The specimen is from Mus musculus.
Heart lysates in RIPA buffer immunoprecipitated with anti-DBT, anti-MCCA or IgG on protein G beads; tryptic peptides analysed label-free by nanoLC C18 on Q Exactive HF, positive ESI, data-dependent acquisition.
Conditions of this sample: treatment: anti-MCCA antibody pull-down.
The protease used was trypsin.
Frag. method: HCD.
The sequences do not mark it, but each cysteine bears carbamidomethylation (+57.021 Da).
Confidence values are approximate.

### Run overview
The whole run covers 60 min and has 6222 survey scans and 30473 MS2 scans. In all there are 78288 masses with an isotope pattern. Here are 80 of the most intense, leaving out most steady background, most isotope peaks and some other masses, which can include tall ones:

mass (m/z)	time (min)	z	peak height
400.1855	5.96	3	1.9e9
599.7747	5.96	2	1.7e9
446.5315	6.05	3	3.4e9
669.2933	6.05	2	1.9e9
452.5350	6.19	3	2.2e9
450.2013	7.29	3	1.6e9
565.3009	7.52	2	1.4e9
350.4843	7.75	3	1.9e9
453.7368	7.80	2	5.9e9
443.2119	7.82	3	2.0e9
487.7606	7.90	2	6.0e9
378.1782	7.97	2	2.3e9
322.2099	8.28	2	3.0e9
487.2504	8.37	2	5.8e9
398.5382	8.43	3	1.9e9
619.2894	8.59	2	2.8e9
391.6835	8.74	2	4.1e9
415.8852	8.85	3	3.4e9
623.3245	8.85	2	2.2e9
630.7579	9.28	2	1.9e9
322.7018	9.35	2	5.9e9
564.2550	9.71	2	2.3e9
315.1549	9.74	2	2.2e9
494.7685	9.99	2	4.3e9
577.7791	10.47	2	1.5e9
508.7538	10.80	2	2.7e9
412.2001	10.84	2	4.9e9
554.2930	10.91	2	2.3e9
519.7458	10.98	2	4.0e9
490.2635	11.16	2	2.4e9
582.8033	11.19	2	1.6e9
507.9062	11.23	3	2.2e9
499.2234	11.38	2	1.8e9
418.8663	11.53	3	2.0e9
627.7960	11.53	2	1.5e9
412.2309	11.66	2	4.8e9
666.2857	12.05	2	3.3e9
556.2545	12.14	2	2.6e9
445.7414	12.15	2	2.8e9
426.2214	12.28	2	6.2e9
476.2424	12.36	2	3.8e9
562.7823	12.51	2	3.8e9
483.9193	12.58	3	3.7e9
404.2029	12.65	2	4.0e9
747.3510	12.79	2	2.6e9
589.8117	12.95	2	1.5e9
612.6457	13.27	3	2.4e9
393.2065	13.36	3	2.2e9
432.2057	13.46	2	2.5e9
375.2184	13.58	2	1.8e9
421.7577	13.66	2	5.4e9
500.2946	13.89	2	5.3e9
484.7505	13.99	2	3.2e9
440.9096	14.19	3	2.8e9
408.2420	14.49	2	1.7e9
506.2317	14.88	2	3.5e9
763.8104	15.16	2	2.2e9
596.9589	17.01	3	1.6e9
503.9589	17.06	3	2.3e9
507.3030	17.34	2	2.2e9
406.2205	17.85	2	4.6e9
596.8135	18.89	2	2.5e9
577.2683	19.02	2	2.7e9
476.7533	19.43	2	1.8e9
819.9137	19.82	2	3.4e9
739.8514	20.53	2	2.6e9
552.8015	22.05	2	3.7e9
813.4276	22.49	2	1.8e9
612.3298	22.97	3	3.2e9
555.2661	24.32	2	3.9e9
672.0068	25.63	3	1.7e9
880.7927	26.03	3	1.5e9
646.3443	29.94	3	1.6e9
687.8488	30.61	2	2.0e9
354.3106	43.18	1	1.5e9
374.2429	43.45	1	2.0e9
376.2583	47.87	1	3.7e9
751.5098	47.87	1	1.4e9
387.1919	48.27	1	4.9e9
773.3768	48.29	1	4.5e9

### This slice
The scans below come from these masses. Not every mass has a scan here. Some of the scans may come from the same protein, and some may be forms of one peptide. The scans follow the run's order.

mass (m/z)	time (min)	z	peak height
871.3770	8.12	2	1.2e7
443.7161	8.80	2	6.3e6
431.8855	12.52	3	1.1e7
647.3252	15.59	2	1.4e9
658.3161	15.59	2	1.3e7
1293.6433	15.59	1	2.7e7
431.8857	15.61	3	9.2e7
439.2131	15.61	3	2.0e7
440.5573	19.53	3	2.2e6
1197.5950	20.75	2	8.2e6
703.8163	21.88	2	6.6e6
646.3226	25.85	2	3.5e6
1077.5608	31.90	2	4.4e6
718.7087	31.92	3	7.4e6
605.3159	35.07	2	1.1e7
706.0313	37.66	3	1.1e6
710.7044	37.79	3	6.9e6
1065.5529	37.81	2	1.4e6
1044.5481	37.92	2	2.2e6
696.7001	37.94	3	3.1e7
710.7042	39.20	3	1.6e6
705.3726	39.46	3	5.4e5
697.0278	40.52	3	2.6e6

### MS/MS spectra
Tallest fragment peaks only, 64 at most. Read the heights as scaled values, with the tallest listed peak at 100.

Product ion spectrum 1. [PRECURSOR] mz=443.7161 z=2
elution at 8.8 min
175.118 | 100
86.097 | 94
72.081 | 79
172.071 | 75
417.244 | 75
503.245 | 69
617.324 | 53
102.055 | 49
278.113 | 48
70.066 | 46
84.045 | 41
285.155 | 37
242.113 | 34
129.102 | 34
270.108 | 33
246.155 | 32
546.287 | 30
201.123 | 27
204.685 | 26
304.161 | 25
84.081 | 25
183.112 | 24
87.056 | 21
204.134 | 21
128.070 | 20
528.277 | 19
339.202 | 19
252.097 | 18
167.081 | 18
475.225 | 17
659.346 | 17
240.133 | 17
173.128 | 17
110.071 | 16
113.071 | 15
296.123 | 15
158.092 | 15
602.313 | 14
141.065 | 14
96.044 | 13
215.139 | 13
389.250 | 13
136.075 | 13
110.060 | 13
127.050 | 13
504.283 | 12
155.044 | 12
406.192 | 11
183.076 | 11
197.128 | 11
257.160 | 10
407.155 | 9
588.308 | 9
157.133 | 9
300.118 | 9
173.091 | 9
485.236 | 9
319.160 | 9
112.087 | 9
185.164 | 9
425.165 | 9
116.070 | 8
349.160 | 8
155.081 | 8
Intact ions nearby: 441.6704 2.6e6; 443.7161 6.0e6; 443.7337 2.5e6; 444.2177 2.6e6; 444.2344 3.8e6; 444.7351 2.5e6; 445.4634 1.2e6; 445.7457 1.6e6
Annotation:
y1: 175.118
immonium L/I: 86.097
y3: 417.244
y5: 617.324
immonium E: 102.055
immonium E-H2O: 84.045
a2: 242.113
b2: 270.108
y4: 546.287
y2: 304.161
immonium N: 87.056
a1: 128.070
y4-H2O: 528.277
b2-H2O: 252.097
y1-NH3: 158.092
immonium R-NH3: 112.087
Hits:
- [+26.0157]-ENAELER	moderate

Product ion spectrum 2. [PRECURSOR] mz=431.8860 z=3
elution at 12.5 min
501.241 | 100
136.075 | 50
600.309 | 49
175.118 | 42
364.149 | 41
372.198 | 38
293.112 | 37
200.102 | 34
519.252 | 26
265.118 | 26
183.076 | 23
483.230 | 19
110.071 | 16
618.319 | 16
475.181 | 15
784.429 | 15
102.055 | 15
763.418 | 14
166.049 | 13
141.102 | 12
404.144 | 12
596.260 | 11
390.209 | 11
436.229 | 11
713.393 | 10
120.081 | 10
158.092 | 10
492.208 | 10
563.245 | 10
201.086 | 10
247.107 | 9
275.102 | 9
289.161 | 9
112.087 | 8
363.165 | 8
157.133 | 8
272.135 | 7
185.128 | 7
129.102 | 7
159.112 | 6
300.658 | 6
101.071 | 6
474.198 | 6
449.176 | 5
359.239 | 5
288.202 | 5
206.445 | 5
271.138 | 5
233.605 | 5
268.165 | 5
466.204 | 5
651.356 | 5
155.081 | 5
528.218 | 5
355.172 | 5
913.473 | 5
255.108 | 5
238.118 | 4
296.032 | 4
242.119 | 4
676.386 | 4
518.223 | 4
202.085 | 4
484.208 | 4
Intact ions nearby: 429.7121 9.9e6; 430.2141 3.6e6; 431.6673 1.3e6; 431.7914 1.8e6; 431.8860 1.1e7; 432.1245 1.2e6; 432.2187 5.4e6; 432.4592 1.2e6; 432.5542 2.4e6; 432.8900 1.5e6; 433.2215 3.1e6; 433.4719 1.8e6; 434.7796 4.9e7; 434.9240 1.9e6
Annotation:
y4-H2O: 501.241
immonium Y: 136.075
y5-H2O: 600.309
y1: 175.118
internal-YEA: 364.149
y3-H2O: 372.198
internal-YE: 293.112
b2: 200.102
y4: 519.252
internal-YE-CO: 265.118
b2-NH3: 183.076
y5: 618.319
b4-NH3: 475.181
y7-H2O: 784.429
immonium E: 102.055
y3: 390.209
y6-H2O: 713.393
y1-NH3: 158.092
b4: 492.208
b5: 563.245
internal-EA: 201.086
internal-YE-H2O: 275.102
y2: 289.161
immonium R-NH3: 112.087
b3: 363.165
internal-AL-CO: 157.133
y2-NH3: 272.135
internal-AL: 185.128
y5-H2O++: 300.658
immonium Q: 101.071
b4-H2O: 474.198
y8-H2O: 913.473
Hits:
- AQYEALVETNR	very strong

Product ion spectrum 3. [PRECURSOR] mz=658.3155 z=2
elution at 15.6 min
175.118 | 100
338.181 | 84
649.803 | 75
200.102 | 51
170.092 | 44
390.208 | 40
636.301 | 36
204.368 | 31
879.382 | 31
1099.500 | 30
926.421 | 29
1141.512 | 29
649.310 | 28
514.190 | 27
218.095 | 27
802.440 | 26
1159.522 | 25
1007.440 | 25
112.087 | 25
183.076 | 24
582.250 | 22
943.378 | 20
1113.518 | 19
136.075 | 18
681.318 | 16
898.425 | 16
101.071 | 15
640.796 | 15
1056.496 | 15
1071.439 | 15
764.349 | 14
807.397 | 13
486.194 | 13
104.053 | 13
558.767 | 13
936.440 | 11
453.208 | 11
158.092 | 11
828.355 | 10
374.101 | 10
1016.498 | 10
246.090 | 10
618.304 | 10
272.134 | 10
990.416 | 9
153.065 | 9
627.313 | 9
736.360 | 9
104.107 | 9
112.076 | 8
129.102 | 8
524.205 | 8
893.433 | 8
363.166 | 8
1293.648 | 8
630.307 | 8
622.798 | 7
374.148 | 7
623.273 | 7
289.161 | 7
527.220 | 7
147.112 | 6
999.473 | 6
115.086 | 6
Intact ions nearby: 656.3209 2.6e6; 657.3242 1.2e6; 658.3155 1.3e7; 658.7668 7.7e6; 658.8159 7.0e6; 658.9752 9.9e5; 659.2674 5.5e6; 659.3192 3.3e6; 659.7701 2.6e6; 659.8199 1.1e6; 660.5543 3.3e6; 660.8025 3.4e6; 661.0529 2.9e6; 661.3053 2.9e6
Against scan 2, the neutral mass is about 21.98 Da heavier. Shared peaks include that scan's b2, b3, y1, y2 and y3. Moved by the same mass: that scan's b4 to 514.190.
Annotation:
y1: 175.118
precursor-NH3++: 649.803
b2: 200.102
y3: 390.208
y9-NH3: 1099.500
b8: 926.421
b10: 1141.512
precursor-H2O++: 649.310
b4: 514.190
y7: 802.440
immonium R-NH3: 112.087
b2-NH3: 183.076
a10: 1113.518
immonium Y: 136.075
a8: 898.425
immonium Q: 101.071
a4: 486.194
y9++: 558.767
y8-NH3: 936.440
y1-NH3: 158.092
y2-NH3: 272.134
b3: 363.166
y10++: 622.798
y2: 289.161
Hits:
- AQYEALVETNR with a sodium ion in place of a proton (+21.982 Da) (unlocalised)	strong

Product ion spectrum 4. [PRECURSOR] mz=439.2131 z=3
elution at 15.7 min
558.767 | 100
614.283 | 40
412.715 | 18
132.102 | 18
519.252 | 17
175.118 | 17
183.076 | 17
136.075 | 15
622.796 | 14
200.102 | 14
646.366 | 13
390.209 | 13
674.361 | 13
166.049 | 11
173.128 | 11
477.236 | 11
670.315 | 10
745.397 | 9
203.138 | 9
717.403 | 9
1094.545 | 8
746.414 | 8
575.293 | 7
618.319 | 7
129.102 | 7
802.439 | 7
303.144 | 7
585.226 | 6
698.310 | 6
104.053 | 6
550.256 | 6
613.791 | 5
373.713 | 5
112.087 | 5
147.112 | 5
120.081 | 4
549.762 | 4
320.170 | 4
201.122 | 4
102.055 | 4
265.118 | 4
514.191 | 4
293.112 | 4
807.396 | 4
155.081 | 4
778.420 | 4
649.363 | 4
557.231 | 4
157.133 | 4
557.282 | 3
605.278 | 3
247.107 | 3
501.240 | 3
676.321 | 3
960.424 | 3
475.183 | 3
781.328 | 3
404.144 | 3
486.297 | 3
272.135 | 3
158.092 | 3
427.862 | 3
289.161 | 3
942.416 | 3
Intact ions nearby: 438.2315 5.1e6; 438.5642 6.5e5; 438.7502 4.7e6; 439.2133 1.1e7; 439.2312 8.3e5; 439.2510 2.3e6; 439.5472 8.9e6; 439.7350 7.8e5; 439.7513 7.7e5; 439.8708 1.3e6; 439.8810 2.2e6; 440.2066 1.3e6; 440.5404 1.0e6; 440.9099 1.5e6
Same neutral mass as scan 3, at another charge and at about the same time. The peaks in common include that scan's b2, b4, y1, y2, y3, y7, y9++ and y10++.
Annotation:
y9++: 558.767
y10-NH3++: 614.283
y4: 519.252
y1: 175.118
b2-NH3: 183.076
immonium Y: 136.075
y10++: 622.796
b2: 200.102
y3: 390.209
y8++: 477.236
a6: 670.315
y5: 618.319
y7: 802.439
b5: 585.226
b6: 698.310
y9-NH3++: 550.256
y10-H2O++: 613.791
immonium R-NH3: 112.087
y9-H2O++: 549.762
immonium E: 102.055
b4: 514.191
a5: 557.231
y4-H2O: 501.240
y2-NH3: 272.135
y1-NH3: 158.092
y2: 289.161
Hits:
- AQYEALVETNR plus a sodium ion in place of a proton (+21.982 Da), site not determined	strong

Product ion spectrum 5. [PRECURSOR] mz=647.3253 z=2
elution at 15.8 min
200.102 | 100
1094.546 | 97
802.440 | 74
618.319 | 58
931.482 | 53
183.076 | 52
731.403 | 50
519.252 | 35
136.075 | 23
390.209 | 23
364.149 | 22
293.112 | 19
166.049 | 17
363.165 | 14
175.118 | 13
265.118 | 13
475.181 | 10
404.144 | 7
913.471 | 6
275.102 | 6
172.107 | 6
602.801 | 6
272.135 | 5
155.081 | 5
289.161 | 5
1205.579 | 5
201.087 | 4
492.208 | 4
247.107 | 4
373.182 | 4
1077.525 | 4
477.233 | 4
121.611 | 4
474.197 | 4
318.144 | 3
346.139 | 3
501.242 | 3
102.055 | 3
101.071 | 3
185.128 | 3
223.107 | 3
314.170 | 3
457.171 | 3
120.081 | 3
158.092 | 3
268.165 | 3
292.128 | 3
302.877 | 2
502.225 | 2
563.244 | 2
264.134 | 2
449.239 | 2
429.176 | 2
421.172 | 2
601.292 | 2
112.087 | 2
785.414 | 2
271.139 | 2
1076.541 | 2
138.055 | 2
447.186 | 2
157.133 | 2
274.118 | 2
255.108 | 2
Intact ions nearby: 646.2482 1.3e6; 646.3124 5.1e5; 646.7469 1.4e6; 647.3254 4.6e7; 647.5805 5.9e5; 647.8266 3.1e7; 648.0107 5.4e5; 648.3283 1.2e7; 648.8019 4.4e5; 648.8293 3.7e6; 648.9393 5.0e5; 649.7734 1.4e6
The same neutral mass as scan 2, in a different charge state, but 3 min later. Recurring here: that scan's b3, b4, b5, y1, y2, y3, y4 and y5.
Annotation:
b2: 200.102
y9: 1094.546
y7: 802.440
y5: 618.319
y8: 931.482
b2-NH3: 183.076
y6: 731.403
y4: 519.252
immonium Y: 136.075
y3: 390.209
internal-YEA: 364.149
internal-YE: 293.112
b3: 363.165
y1: 175.118
internal-YE-CO: 265.118
b4-NH3: 475.181
y8-H2O: 913.471
internal-YE-H2O: 275.102
a2: 172.107
y10-H2O++: 602.801
y2-NH3: 272.135
y2: 289.161
y10-NH3: 1205.579
internal-EA: 201.087
b4: 492.208
y3-NH3: 373.182
y9-NH3: 1077.525
internal-YEAL: 477.233
b4-H2O: 474.197
b3-NH3: 346.139
y4-H2O: 501.242
immonium E: 102.055
immonium Q: 101.071
internal-AL: 185.128
internal-EAL: 314.170
y1-NH3: 158.092
internal-QY: 292.128
y4-NH3: 502.225
b5: 563.244
internal-QY-CO: 264.134
internal-QYE: 421.172
y5-NH3: 601.292
immonium R-NH3: 112.087
y7-NH3: 785.414
y9-H2O: 1076.541
internal-AL-CO: 157.133
Hits:
- AQYEALVETNR	very strong

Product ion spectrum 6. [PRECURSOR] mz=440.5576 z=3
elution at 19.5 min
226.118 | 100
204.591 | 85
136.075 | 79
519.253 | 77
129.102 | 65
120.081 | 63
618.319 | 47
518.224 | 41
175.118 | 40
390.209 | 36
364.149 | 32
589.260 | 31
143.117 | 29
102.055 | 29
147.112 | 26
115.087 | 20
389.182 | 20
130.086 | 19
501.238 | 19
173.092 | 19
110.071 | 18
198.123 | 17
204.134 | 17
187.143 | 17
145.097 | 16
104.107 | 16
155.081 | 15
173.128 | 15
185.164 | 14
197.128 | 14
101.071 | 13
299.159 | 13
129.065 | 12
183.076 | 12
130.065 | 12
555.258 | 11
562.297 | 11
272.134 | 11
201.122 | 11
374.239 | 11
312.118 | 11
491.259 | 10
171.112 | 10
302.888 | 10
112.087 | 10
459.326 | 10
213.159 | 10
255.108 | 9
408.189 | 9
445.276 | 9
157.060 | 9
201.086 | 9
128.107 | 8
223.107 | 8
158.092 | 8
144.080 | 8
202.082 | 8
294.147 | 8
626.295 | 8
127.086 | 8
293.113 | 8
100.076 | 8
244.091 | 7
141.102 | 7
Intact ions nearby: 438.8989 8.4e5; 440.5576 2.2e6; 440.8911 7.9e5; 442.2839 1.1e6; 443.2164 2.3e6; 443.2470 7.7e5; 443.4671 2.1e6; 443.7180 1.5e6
Relative to scan 2, the neutral mass is about 26.01 Da heavier. Recurring here: scan 2's y1, y3, y4 and y5. Moved by the same mass: that scan's b2 to 226.118, b3 to 389.182, b4 to 518.224, b5 to 589.260.
Annotation:
b2: 226.118
immonium Y: 136.075
y4: 519.253
y5: 618.319
b4: 518.224
y1: 175.118
y3: 390.209
internal-YEA: 364.149
b5: 589.260
immonium E: 102.055
b3: 389.182
y4-H2O: 501.238
a2: 198.123
immonium Q: 101.071
y2-NH3: 272.134
immonium R-NH3: 112.087
y1-NH3: 158.092
Hits:
- [+26.0157]-AQYEALVETNR	strong

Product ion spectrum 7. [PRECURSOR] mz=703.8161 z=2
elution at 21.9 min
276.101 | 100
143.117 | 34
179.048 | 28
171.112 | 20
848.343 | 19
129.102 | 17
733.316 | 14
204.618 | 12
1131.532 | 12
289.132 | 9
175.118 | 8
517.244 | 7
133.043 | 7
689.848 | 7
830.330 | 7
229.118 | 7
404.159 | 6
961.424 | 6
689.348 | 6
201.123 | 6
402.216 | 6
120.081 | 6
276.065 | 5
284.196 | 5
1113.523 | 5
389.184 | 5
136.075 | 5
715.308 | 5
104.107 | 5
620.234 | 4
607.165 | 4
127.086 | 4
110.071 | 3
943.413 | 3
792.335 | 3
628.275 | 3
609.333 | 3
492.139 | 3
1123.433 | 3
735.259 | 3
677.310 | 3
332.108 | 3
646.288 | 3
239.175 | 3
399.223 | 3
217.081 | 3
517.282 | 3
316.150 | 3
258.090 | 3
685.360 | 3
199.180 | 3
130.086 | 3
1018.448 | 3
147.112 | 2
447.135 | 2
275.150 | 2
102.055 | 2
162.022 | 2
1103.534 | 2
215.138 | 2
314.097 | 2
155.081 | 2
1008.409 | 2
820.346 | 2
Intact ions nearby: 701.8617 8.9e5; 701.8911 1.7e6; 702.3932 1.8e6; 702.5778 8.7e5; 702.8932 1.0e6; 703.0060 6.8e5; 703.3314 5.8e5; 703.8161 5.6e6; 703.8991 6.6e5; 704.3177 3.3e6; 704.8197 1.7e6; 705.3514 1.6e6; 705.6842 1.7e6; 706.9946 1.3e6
Annotation:
y2: 276.101
a2: 143.117
y1: 179.048
b2: 171.112
b10: 1131.532
internal-CK: 289.132
internal-DCKL: 517.244
immonium C(cam): 133.043
internal-LD: 229.118
internal-DCK: 404.159
internal-LD-CO: 201.123
internal-CKL: 402.216
internal-DC: 276.065
b3: 284.196
b10-H2O: 1113.523
y3: 389.184
y6: 792.335
internal-SEDC: 492.139
y9: 1123.433
y5: 677.310
internal-DSE: 332.108
b4: 399.223
internal-SE: 217.081
y4: 517.282
internal-LDS: 316.150
y2-H2O: 258.090
b9: 1018.448
internal-DSED: 447.135
immonium E: 102.055
a10: 1103.534
internal-DSE-H2O: 314.097
y8: 1008.409
Hits:
- GLLDSEDCKLPC	very strong

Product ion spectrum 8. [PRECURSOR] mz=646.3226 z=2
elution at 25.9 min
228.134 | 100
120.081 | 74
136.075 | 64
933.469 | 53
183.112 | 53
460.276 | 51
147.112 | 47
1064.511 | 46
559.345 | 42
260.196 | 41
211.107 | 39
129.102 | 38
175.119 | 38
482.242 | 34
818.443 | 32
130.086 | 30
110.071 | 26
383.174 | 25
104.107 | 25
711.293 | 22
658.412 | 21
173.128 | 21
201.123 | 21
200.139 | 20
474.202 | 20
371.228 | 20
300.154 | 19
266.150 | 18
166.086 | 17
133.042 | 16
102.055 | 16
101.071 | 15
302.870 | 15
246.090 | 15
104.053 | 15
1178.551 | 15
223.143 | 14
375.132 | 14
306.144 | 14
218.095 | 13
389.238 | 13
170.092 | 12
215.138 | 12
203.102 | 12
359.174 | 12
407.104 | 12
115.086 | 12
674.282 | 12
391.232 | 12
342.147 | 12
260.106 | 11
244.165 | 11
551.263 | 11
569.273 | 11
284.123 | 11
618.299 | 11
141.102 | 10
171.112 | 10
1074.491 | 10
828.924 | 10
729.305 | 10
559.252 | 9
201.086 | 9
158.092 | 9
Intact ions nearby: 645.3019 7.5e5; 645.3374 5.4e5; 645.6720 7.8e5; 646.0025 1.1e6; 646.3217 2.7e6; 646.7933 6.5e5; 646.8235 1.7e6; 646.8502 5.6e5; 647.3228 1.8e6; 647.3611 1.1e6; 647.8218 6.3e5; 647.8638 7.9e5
Annotation:
b2: 228.134
y8: 933.469
y4: 460.276
y1: 147.112
y9: 1064.511
y5: 559.345
y2: 260.196
b2-NH3: 211.107
y1-H2O: 129.102
y7: 818.443
y1-NH3: 130.086
y6: 658.412
a2: 200.139
b4: 474.202
y3-H2O: 371.228
internal-VAE: 300.154
immonium C(cam): 133.042
immonium E: 102.055
internal-NM: 246.090
immonium M: 104.053
y10: 1178.551
internal-DCV: 375.132
internal-NM-CO: 218.095
y3: 389.238
b3: 359.174
internal-MDC: 407.104
b3-NH3: 342.147
internal-CV: 260.106
internal-VA: 171.112
internal-AE: 201.086
Hits:
- LNMDCVVAEIK	very strong

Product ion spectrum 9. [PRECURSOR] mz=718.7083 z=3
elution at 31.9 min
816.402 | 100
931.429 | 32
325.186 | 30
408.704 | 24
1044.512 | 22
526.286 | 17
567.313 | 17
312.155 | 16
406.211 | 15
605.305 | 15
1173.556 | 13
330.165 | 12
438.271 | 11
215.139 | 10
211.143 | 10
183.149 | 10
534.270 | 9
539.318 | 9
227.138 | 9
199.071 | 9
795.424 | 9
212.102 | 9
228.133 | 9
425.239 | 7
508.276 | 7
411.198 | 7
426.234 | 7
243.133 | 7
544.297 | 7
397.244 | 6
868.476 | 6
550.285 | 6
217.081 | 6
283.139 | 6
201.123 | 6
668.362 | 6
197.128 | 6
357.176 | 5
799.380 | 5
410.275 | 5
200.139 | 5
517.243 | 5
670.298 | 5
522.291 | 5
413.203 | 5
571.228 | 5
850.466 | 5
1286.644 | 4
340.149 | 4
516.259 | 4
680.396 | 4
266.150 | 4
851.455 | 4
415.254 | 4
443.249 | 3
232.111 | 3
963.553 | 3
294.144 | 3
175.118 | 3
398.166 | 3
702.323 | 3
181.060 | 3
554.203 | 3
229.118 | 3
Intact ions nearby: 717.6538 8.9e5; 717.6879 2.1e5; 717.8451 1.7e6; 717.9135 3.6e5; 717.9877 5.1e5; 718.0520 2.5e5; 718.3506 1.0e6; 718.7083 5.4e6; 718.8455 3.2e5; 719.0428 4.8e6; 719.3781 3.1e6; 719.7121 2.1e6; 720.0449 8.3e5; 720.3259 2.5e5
Annotation:
y7: 816.402
y8: 931.429
internal-PLN: 325.186
y7++: 408.704
y9: 1044.512
b5-H2O: 526.286
internal-PLNLE: 567.313
b3-H2O: 312.155
y3: 406.211
y5: 605.305
y10: 1173.556
b3: 330.165
internal-PLNL: 438.271
internal-LT: 215.139
internal-PL: 211.143
internal-PL-CO: 183.149
y4: 534.270
b2-H2O: 199.071
internal-PN: 212.102
internal-LN: 228.133
b4-H2O: 425.239
internal-PNAQ: 411.198
internal-TPLN: 426.234
internal-LE: 243.133
b5: 544.297
b8: 868.476
b2: 217.081
internal-PNA: 283.139
internal-SL: 201.123
internal-LT-H2O: 197.128
internal-NLE: 357.176
y7-NH3: 799.380
internal-LN-CO: 200.139
y4-NH3: 517.243
internal-PNAQCV: 670.298
internal-PNAQC: 571.228
b8-H2O: 850.466
y11: 1286.644
y4-H2O: 516.259
internal-PLNLEI: 680.396
b8-NH3: 851.455
a4: 415.254
b4: 443.249
b9-H2O: 963.553
internal-DPNA: 398.166
y6-NH3: 702.323
internal-ID: 229.118
Hits:
- ESLLTPLNLEIDPNAQCVK	very strong

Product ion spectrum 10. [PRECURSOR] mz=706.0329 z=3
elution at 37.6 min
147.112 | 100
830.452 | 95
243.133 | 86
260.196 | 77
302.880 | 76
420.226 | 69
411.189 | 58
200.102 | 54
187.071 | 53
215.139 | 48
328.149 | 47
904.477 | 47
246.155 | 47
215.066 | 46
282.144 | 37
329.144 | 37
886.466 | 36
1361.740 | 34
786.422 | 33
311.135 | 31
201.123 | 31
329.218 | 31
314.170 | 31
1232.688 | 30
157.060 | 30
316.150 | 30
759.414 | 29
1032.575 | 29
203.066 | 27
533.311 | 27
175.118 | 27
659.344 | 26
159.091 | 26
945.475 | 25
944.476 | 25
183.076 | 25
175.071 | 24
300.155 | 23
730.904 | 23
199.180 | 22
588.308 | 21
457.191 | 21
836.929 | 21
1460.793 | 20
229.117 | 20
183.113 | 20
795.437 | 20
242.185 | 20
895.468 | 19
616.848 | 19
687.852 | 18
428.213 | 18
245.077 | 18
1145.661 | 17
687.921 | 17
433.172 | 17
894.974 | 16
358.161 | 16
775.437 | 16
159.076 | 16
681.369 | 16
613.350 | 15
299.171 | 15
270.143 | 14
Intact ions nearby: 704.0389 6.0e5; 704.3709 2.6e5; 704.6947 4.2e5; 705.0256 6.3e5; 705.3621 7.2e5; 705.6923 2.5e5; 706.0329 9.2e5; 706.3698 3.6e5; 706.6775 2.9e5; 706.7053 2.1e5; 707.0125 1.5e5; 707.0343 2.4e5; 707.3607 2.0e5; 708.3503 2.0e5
Annotation:
y1: 147.112
y14++: 830.452
internal-LE: 243.133
y2: 260.196
y3: 420.226
internal-AQ: 200.102
a2: 187.071
internal-LE-CO: 215.139
b3: 328.149
y7: 904.477
b2: 215.066
internal-EAQ: 329.144
y7-H2O: 886.466
y11: 1361.740
y13-NH3++: 786.422
internal-EAQ-H2O: 311.135
internal-SL: 201.123
internal-SLK: 329.218
internal-LEA: 314.170
y10: 1232.688
internal-VES: 316.150
y8: 1032.575
y4: 533.311
a3: 300.155
y12++: 730.904
b4: 457.191
y12: 1460.793
internal-DL: 229.117
internal-SL-H2O: 183.113
y2-H2O: 242.185
y15++ iso1: 895.468
y10++: 616.848
internal-EAQV: 428.213
y9: 1145.661
y15++: 894.974
internal-DLE: 358.161
y6: 775.437
y11++: 681.369
internal-AQV: 299.171
Hits:
- [+27.9949]-ADLEAQVESLKEELLCLK	strong

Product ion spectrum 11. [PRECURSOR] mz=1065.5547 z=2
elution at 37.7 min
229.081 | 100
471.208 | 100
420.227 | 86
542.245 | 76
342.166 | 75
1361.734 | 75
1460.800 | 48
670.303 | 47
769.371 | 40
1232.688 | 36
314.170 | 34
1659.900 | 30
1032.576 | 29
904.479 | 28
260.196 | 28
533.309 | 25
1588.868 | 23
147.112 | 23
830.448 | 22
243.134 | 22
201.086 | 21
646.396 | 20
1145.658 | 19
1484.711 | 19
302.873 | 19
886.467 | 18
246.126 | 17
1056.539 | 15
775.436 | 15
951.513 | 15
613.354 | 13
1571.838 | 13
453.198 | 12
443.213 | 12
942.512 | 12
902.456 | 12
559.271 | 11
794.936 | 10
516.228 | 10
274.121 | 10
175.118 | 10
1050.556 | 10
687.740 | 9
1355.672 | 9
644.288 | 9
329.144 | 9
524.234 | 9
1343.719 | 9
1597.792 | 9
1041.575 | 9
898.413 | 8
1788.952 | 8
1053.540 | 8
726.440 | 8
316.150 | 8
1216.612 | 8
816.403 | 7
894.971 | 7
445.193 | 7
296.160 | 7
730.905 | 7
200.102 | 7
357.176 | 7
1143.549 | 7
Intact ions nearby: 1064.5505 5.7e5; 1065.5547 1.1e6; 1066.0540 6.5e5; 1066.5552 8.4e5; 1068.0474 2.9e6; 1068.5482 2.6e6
Compared with scan 10, the neutral mass is about 14.02 Da heavier. Recurring here: scan 10's y8, y9, y10, y11, y12, y12++, y14++ and y15++. Shifted by that mass: scan 10's b2 to 229.081, b3 to 342.166, b4 to 471.208.
Annotation:
b2: 229.081
b4: 471.208
y3: 420.227
b5: 542.245
b3: 342.166
y11: 1361.734
y12: 1460.800
b6: 670.303
b7: 769.371
y10: 1232.688
a3: 314.170
y14: 1659.900
y8: 1032.576
y7: 904.479
y2: 260.196
y4: 533.309
y13: 1588.868
y1: 147.112
y14++: 830.448
internal-LE: 243.134
a2: 201.086
y5: 646.396
y9: 1145.658
b13: 1484.711
y7-H2O: 886.467
internal-LC-CO: 246.126
precursor-H2O++: 1056.539
y6: 775.436
y16++: 951.513
y13-NH3: 1571.838
b4-H2O: 453.198
a4: 443.213
y16-H2O++: 942.512
y13++: 794.936
internal-LC: 274.121
b12: 1355.672
internal-EAQ: 329.144
b5-H2O: 524.234
y11-H2O: 1343.719
b14: 1597.792
b8: 898.413
y15: 1788.952
internal-VES: 316.150
y15++: 894.971
y12++: 730.905
internal-AQ: 200.102
internal-QVE: 357.176
Hits:
- [+42.0106]-ADLEAQVESLKEELLCLK	strong

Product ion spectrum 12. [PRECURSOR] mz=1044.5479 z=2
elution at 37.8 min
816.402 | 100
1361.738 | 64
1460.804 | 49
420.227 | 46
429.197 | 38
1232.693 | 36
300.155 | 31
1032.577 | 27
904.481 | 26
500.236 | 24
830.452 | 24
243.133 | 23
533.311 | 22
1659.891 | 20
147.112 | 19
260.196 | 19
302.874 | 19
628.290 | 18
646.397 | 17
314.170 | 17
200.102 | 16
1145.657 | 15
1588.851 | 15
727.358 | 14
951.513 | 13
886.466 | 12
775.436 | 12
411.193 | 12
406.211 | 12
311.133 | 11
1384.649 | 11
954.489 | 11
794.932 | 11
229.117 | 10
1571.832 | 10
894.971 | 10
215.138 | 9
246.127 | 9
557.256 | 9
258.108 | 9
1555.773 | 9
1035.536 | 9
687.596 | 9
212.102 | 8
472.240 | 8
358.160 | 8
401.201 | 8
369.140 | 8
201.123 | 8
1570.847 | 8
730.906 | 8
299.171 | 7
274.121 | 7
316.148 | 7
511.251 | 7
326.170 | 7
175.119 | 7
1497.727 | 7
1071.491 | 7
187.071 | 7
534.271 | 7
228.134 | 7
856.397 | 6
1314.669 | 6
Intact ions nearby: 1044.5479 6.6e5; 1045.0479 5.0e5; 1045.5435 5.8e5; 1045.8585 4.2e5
Relative to scan 10, the neutral mass is about 28.00 Da lighter. The peaks in common include scan 10's y8, y9, y10, y11, y12, y12++, y14++ and y15++. Shifted by that mass: that scan's b2 to 187.071, b3 to 300.155, b4 to 429.197.
Annotation:
y11: 1361.738
y12: 1460.804
y3: 420.227
b4: 429.197
y10: 1232.693
b3: 300.155
y8: 1032.577
y7: 904.481
b5: 500.236
y14++: 830.452
internal-LE: 243.133
y4: 533.311
y14: 1659.891
y1: 147.112
y2: 260.196
b6: 628.290
y5: 646.397
internal-LEA: 314.170
internal-AQ: 200.102
y9: 1145.657
y13: 1588.851
b7: 727.358
y16++: 951.513
y7-H2O: 886.466
y6: 775.436
b4-H2O: 411.193
y13++: 794.932
internal-DL: 229.117
y13-NH3: 1571.832
y15++: 894.971
internal-LE-CO: 215.138
internal-LC-CO: 246.127
b14: 1555.773
precursor-H2O++: 1035.536
a5: 472.240
internal-DLE: 358.160
a4: 401.201
internal-SL: 201.123
y13-H2O: 1570.847
y12++: 730.906
internal-AQV: 299.171
internal-LC: 274.121
internal-VES: 316.148
b2: 187.071
internal-QV: 228.134
b8: 856.397
Hits:
- ADLEAQVESLKEELLCLK	very strong

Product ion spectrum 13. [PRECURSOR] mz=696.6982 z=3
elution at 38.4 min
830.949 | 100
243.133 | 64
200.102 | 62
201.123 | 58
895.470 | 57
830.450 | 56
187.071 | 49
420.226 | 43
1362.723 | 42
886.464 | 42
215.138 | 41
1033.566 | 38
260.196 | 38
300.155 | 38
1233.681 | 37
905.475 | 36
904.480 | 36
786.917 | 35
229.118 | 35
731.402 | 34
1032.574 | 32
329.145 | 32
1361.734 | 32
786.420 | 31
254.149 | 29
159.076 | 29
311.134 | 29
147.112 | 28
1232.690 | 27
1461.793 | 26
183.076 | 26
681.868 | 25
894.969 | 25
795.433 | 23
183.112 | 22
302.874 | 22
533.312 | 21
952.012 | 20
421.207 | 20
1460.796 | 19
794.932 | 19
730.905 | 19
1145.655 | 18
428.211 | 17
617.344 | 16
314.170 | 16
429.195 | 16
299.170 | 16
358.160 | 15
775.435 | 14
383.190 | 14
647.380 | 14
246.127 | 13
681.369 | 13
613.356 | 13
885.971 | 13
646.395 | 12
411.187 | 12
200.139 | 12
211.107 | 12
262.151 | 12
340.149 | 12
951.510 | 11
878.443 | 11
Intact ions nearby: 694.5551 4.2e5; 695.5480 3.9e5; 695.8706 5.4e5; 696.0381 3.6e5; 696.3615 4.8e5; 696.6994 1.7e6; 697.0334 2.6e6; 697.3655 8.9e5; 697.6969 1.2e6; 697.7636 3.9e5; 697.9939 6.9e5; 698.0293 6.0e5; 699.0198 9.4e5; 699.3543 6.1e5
Same neutral mass as scan 12, in a different charge state. The peaks in common include scan 12's y10, y11, y12, y12++, y13++, y14++, y15++ and y16++.
Annotation:
y14++ iso1: 830.949
y14++: 830.450
b2: 187.071
y3: 420.226
y7-H2O: 886.464
y2: 260.196
b3: 300.155
y7: 904.480
y13-NH3++ iso1: 786.917
y8: 1032.574
internal-EAQ: 329.145
y11: 1361.734
y13-NH3++: 786.420
a2: 159.076
internal-EAQ-H2O: 311.134
y1: 147.112
y10: 1232.690
y12 iso1: 1461.793
y15++: 894.969
y13++ iso1: 795.433
y4: 533.312
y16++ iso1: 952.012
y12: 1460.796
y13++: 794.932
y12++: 730.905
y9: 1145.655
internal-EAQV: 428.211
internal-LEA: 314.170
b4: 429.195
internal-AQV: 299.170
internal-DLE: 358.160
y6: 775.435
y11++: 681.369
y15-H2O++: 885.971
y5: 646.395
b4-H2O: 411.187
internal-DLE-H2O: 340.149
y16++: 951.510
Hits:
- ADLEAQVESLKEELLCLK	very strong

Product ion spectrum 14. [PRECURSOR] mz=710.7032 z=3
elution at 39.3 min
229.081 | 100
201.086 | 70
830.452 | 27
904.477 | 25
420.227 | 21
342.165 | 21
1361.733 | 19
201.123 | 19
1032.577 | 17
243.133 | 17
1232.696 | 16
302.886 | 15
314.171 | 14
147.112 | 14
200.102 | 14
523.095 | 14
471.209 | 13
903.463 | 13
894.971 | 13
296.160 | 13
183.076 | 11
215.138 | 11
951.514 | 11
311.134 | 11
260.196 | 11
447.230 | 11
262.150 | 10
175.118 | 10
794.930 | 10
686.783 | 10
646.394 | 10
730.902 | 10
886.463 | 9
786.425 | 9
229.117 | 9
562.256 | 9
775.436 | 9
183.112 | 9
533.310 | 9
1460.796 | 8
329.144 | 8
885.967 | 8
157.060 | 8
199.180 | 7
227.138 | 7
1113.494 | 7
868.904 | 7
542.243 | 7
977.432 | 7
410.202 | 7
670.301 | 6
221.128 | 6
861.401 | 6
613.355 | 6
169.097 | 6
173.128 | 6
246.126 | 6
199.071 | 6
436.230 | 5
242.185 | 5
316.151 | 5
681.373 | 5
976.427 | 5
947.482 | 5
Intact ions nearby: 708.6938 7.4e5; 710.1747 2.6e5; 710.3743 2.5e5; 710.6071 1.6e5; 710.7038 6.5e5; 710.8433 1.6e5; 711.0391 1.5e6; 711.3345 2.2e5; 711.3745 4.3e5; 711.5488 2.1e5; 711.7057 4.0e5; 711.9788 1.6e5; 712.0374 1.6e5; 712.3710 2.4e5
The same neutral mass as scan 11, at another charge, but 2 min later. The peaks in common include scan 11's y10, y11, y12, y12++, y13++, y14++, y15++ and y16++.
Annotation:
b2: 229.081
a2: 201.086
y14++: 830.452
y7: 904.477
y3: 420.227
b3: 342.165
y11: 1361.733
internal-SL: 201.123
y8: 1032.577
internal-LE: 243.133
y10: 1232.696
a3: 314.171
y1: 147.112
internal-AQ: 200.102
b4: 471.209
y15++: 894.971
internal-LE-CO: 215.138
y16++: 951.514
internal-EAQ-H2O: 311.134
y2: 260.196
y13++: 794.930
y5: 646.394
y12++: 730.902
y7-H2O: 886.463
y13-NH3++: 786.425
internal-DL: 229.117
y6: 775.436
internal-SL-H2O: 183.112
y4: 533.310
y12: 1460.796
internal-EAQ: 329.144
y15-H2O++: 885.967
b5: 542.243
b6: 670.301
internal-SL-CO: 173.128
y2-H2O: 242.185
internal-VES: 316.151
y11++: 681.373
Hits:
- [+42.0106]-ADLEAQVESLKEELLCLK	strong

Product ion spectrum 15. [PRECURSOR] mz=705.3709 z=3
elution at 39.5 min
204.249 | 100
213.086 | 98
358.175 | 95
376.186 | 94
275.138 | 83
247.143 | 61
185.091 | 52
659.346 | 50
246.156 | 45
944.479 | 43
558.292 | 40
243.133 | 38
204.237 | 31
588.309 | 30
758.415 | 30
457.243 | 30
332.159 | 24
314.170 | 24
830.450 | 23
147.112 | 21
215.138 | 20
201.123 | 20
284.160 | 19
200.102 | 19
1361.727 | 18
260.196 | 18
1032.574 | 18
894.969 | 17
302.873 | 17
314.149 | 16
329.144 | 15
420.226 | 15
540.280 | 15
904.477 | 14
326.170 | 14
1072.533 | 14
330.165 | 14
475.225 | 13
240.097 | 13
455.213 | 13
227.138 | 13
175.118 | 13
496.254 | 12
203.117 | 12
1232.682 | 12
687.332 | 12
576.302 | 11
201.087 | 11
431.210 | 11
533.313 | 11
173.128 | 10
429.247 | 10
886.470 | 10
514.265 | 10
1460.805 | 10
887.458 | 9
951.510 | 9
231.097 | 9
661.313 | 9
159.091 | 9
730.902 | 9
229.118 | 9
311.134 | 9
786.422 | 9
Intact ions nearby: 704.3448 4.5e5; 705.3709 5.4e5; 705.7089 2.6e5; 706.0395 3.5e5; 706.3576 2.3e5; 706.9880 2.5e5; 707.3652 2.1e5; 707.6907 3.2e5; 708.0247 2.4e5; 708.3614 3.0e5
Compared with scan 12, the neutral mass is about 26.01 Da heavier. Shared peaks include scan 12's y8, y10, y11, y12, y12++, y14++, y15++ and y16++. Moved by the same mass: scan 12's b2 to 213.086, b3 to 326.170, b4 to 455.213.
Annotation:
b2: 213.086
a2: 185.091
y6-NH3: 758.415
internal-LEA: 314.170
y14++: 830.450
y1: 147.112
y11: 1361.727
y2: 260.196
y8: 1032.574
y15++: 894.969
internal-EAQ: 329.144
y3: 420.226
y7: 904.477
b3: 326.170
internal-ESL: 330.165
b4: 455.213
y10: 1232.682
y4: 533.313
y7-H2O: 886.470
y12: 1460.805
y7-NH3: 887.458
y16++: 951.510
y12++: 730.902
internal-EAQ-H2O: 311.134
y13-NH3++: 786.422
Hits:
- [+26.0157]-ADLEAQVESLKEELLCLK	strong

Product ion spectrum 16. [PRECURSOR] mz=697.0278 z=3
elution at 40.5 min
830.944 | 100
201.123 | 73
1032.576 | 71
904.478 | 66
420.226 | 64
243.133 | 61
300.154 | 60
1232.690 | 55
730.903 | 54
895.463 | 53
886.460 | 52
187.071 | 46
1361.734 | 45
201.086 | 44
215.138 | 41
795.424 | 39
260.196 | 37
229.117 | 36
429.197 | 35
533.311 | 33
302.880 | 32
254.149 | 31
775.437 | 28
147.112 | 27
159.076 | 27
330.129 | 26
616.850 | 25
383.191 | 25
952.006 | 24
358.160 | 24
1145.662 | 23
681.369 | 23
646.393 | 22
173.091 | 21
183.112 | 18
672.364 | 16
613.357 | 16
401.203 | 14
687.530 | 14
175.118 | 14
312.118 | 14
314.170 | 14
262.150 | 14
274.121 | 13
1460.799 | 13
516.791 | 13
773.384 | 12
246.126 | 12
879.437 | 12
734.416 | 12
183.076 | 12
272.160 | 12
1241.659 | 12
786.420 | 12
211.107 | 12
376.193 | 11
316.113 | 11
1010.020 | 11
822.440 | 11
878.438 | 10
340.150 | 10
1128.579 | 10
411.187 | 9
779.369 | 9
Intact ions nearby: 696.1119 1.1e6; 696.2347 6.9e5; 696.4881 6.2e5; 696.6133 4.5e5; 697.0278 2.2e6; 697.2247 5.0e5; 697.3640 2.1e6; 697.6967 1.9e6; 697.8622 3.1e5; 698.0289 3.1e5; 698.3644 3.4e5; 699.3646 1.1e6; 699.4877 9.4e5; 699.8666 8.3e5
Against scan 12, the neutral mass is about 0.98 Da heavier. Shared peaks include that scan's y6, y7, y8, y9, y10, y11, y12 and y12++. Moved by the same mass, divided by the ion's charge: scan 12's y13++ to 795.424, y14++ to 830.944, y15++ to 895.463, y16++ to 952.006.
Annotation:
y14++: 830.944
internal-SL: 201.123
y8: 1032.576
y7: 904.478
y3: 420.226
internal-LE: 243.133
b3: 300.154
y10: 1232.690
y12++: 730.903
y15++: 895.463
y7-H2O: 886.460
b2: 187.071
y11: 1361.734
internal-EA: 201.086
internal-LE-CO: 215.138
y13++: 795.424
y2: 260.196
internal-DL: 229.117
b4: 429.197
y4: 533.311
y6: 775.437
y1: 147.112
a2: 159.076
internal-EAQ[+0.9840]: 330.129
y10++: 616.850
y16++: 952.006
internal-DLE: 358.160
y9: 1145.662
y11++: 681.369
y5: 646.393
internal-EA-CO: 173.091
internal-SL-H2O: 183.112
y11-H2O++: 672.364
a4: 401.203
internal-EAQ[+0.9840]-H2O: 312.118
internal-LEA: 314.170
internal-LC: 274.121
y12: 1460.799
y8++: 516.791
internal-LC-CO: 246.126
internal-EA-H2O: 183.076
a3: 272.160
y13-H2O++: 786.420
internal-DLE-H2O: 340.150
b4-H2O: 411.187
Hits:
- ADLEAQ[+0.9840]VESLKEELLCLK	very strong

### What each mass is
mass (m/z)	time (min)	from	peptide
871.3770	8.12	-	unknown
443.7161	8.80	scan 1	[+26.0157]-ENAELER (uncertain)
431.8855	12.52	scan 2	AQYEALVETNR
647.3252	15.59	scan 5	AQYEALVETNR
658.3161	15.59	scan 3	AQYEALVETNR, carrying a sodium ion in place of a proton (+21.982 Da) at an undetermined site
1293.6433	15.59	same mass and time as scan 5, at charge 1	AQYEALVETNR
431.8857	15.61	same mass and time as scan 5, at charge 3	AQYEALVETNR
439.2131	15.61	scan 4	AQYEALVETNR, carrying a sodium ion in place of a proton (+21.982 Da) at an undetermined site
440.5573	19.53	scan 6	[+26.0157]-AQYEALVETNR
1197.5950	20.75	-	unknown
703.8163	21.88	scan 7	GLLDSEDCKLPC
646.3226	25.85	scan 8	LNMDCVVAEIK
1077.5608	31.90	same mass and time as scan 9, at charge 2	ESLLTPLNLEIDPNAQCVK
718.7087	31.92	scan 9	ESLLTPLNLEIDPNAQCVK
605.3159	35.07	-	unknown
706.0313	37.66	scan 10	[+27.9949]-ADLEAQVESLKEELLCLK
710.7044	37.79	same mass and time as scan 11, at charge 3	[+42.0106]-ADLEAQVESLKEELLCLK
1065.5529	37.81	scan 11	[+42.0106]-ADLEAQVESLKEELLCLK
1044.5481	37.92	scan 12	ADLEAQVESLKEELLCLK
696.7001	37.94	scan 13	ADLEAQVESLKEELLCLK
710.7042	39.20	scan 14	[+42.0106]-ADLEAQVESLKEELLCLK
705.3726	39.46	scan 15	[+26.0157]-ADLEAQVESLKEELLCLK
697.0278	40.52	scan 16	ADLEAQ[+0.9840]VESLKEELLCLK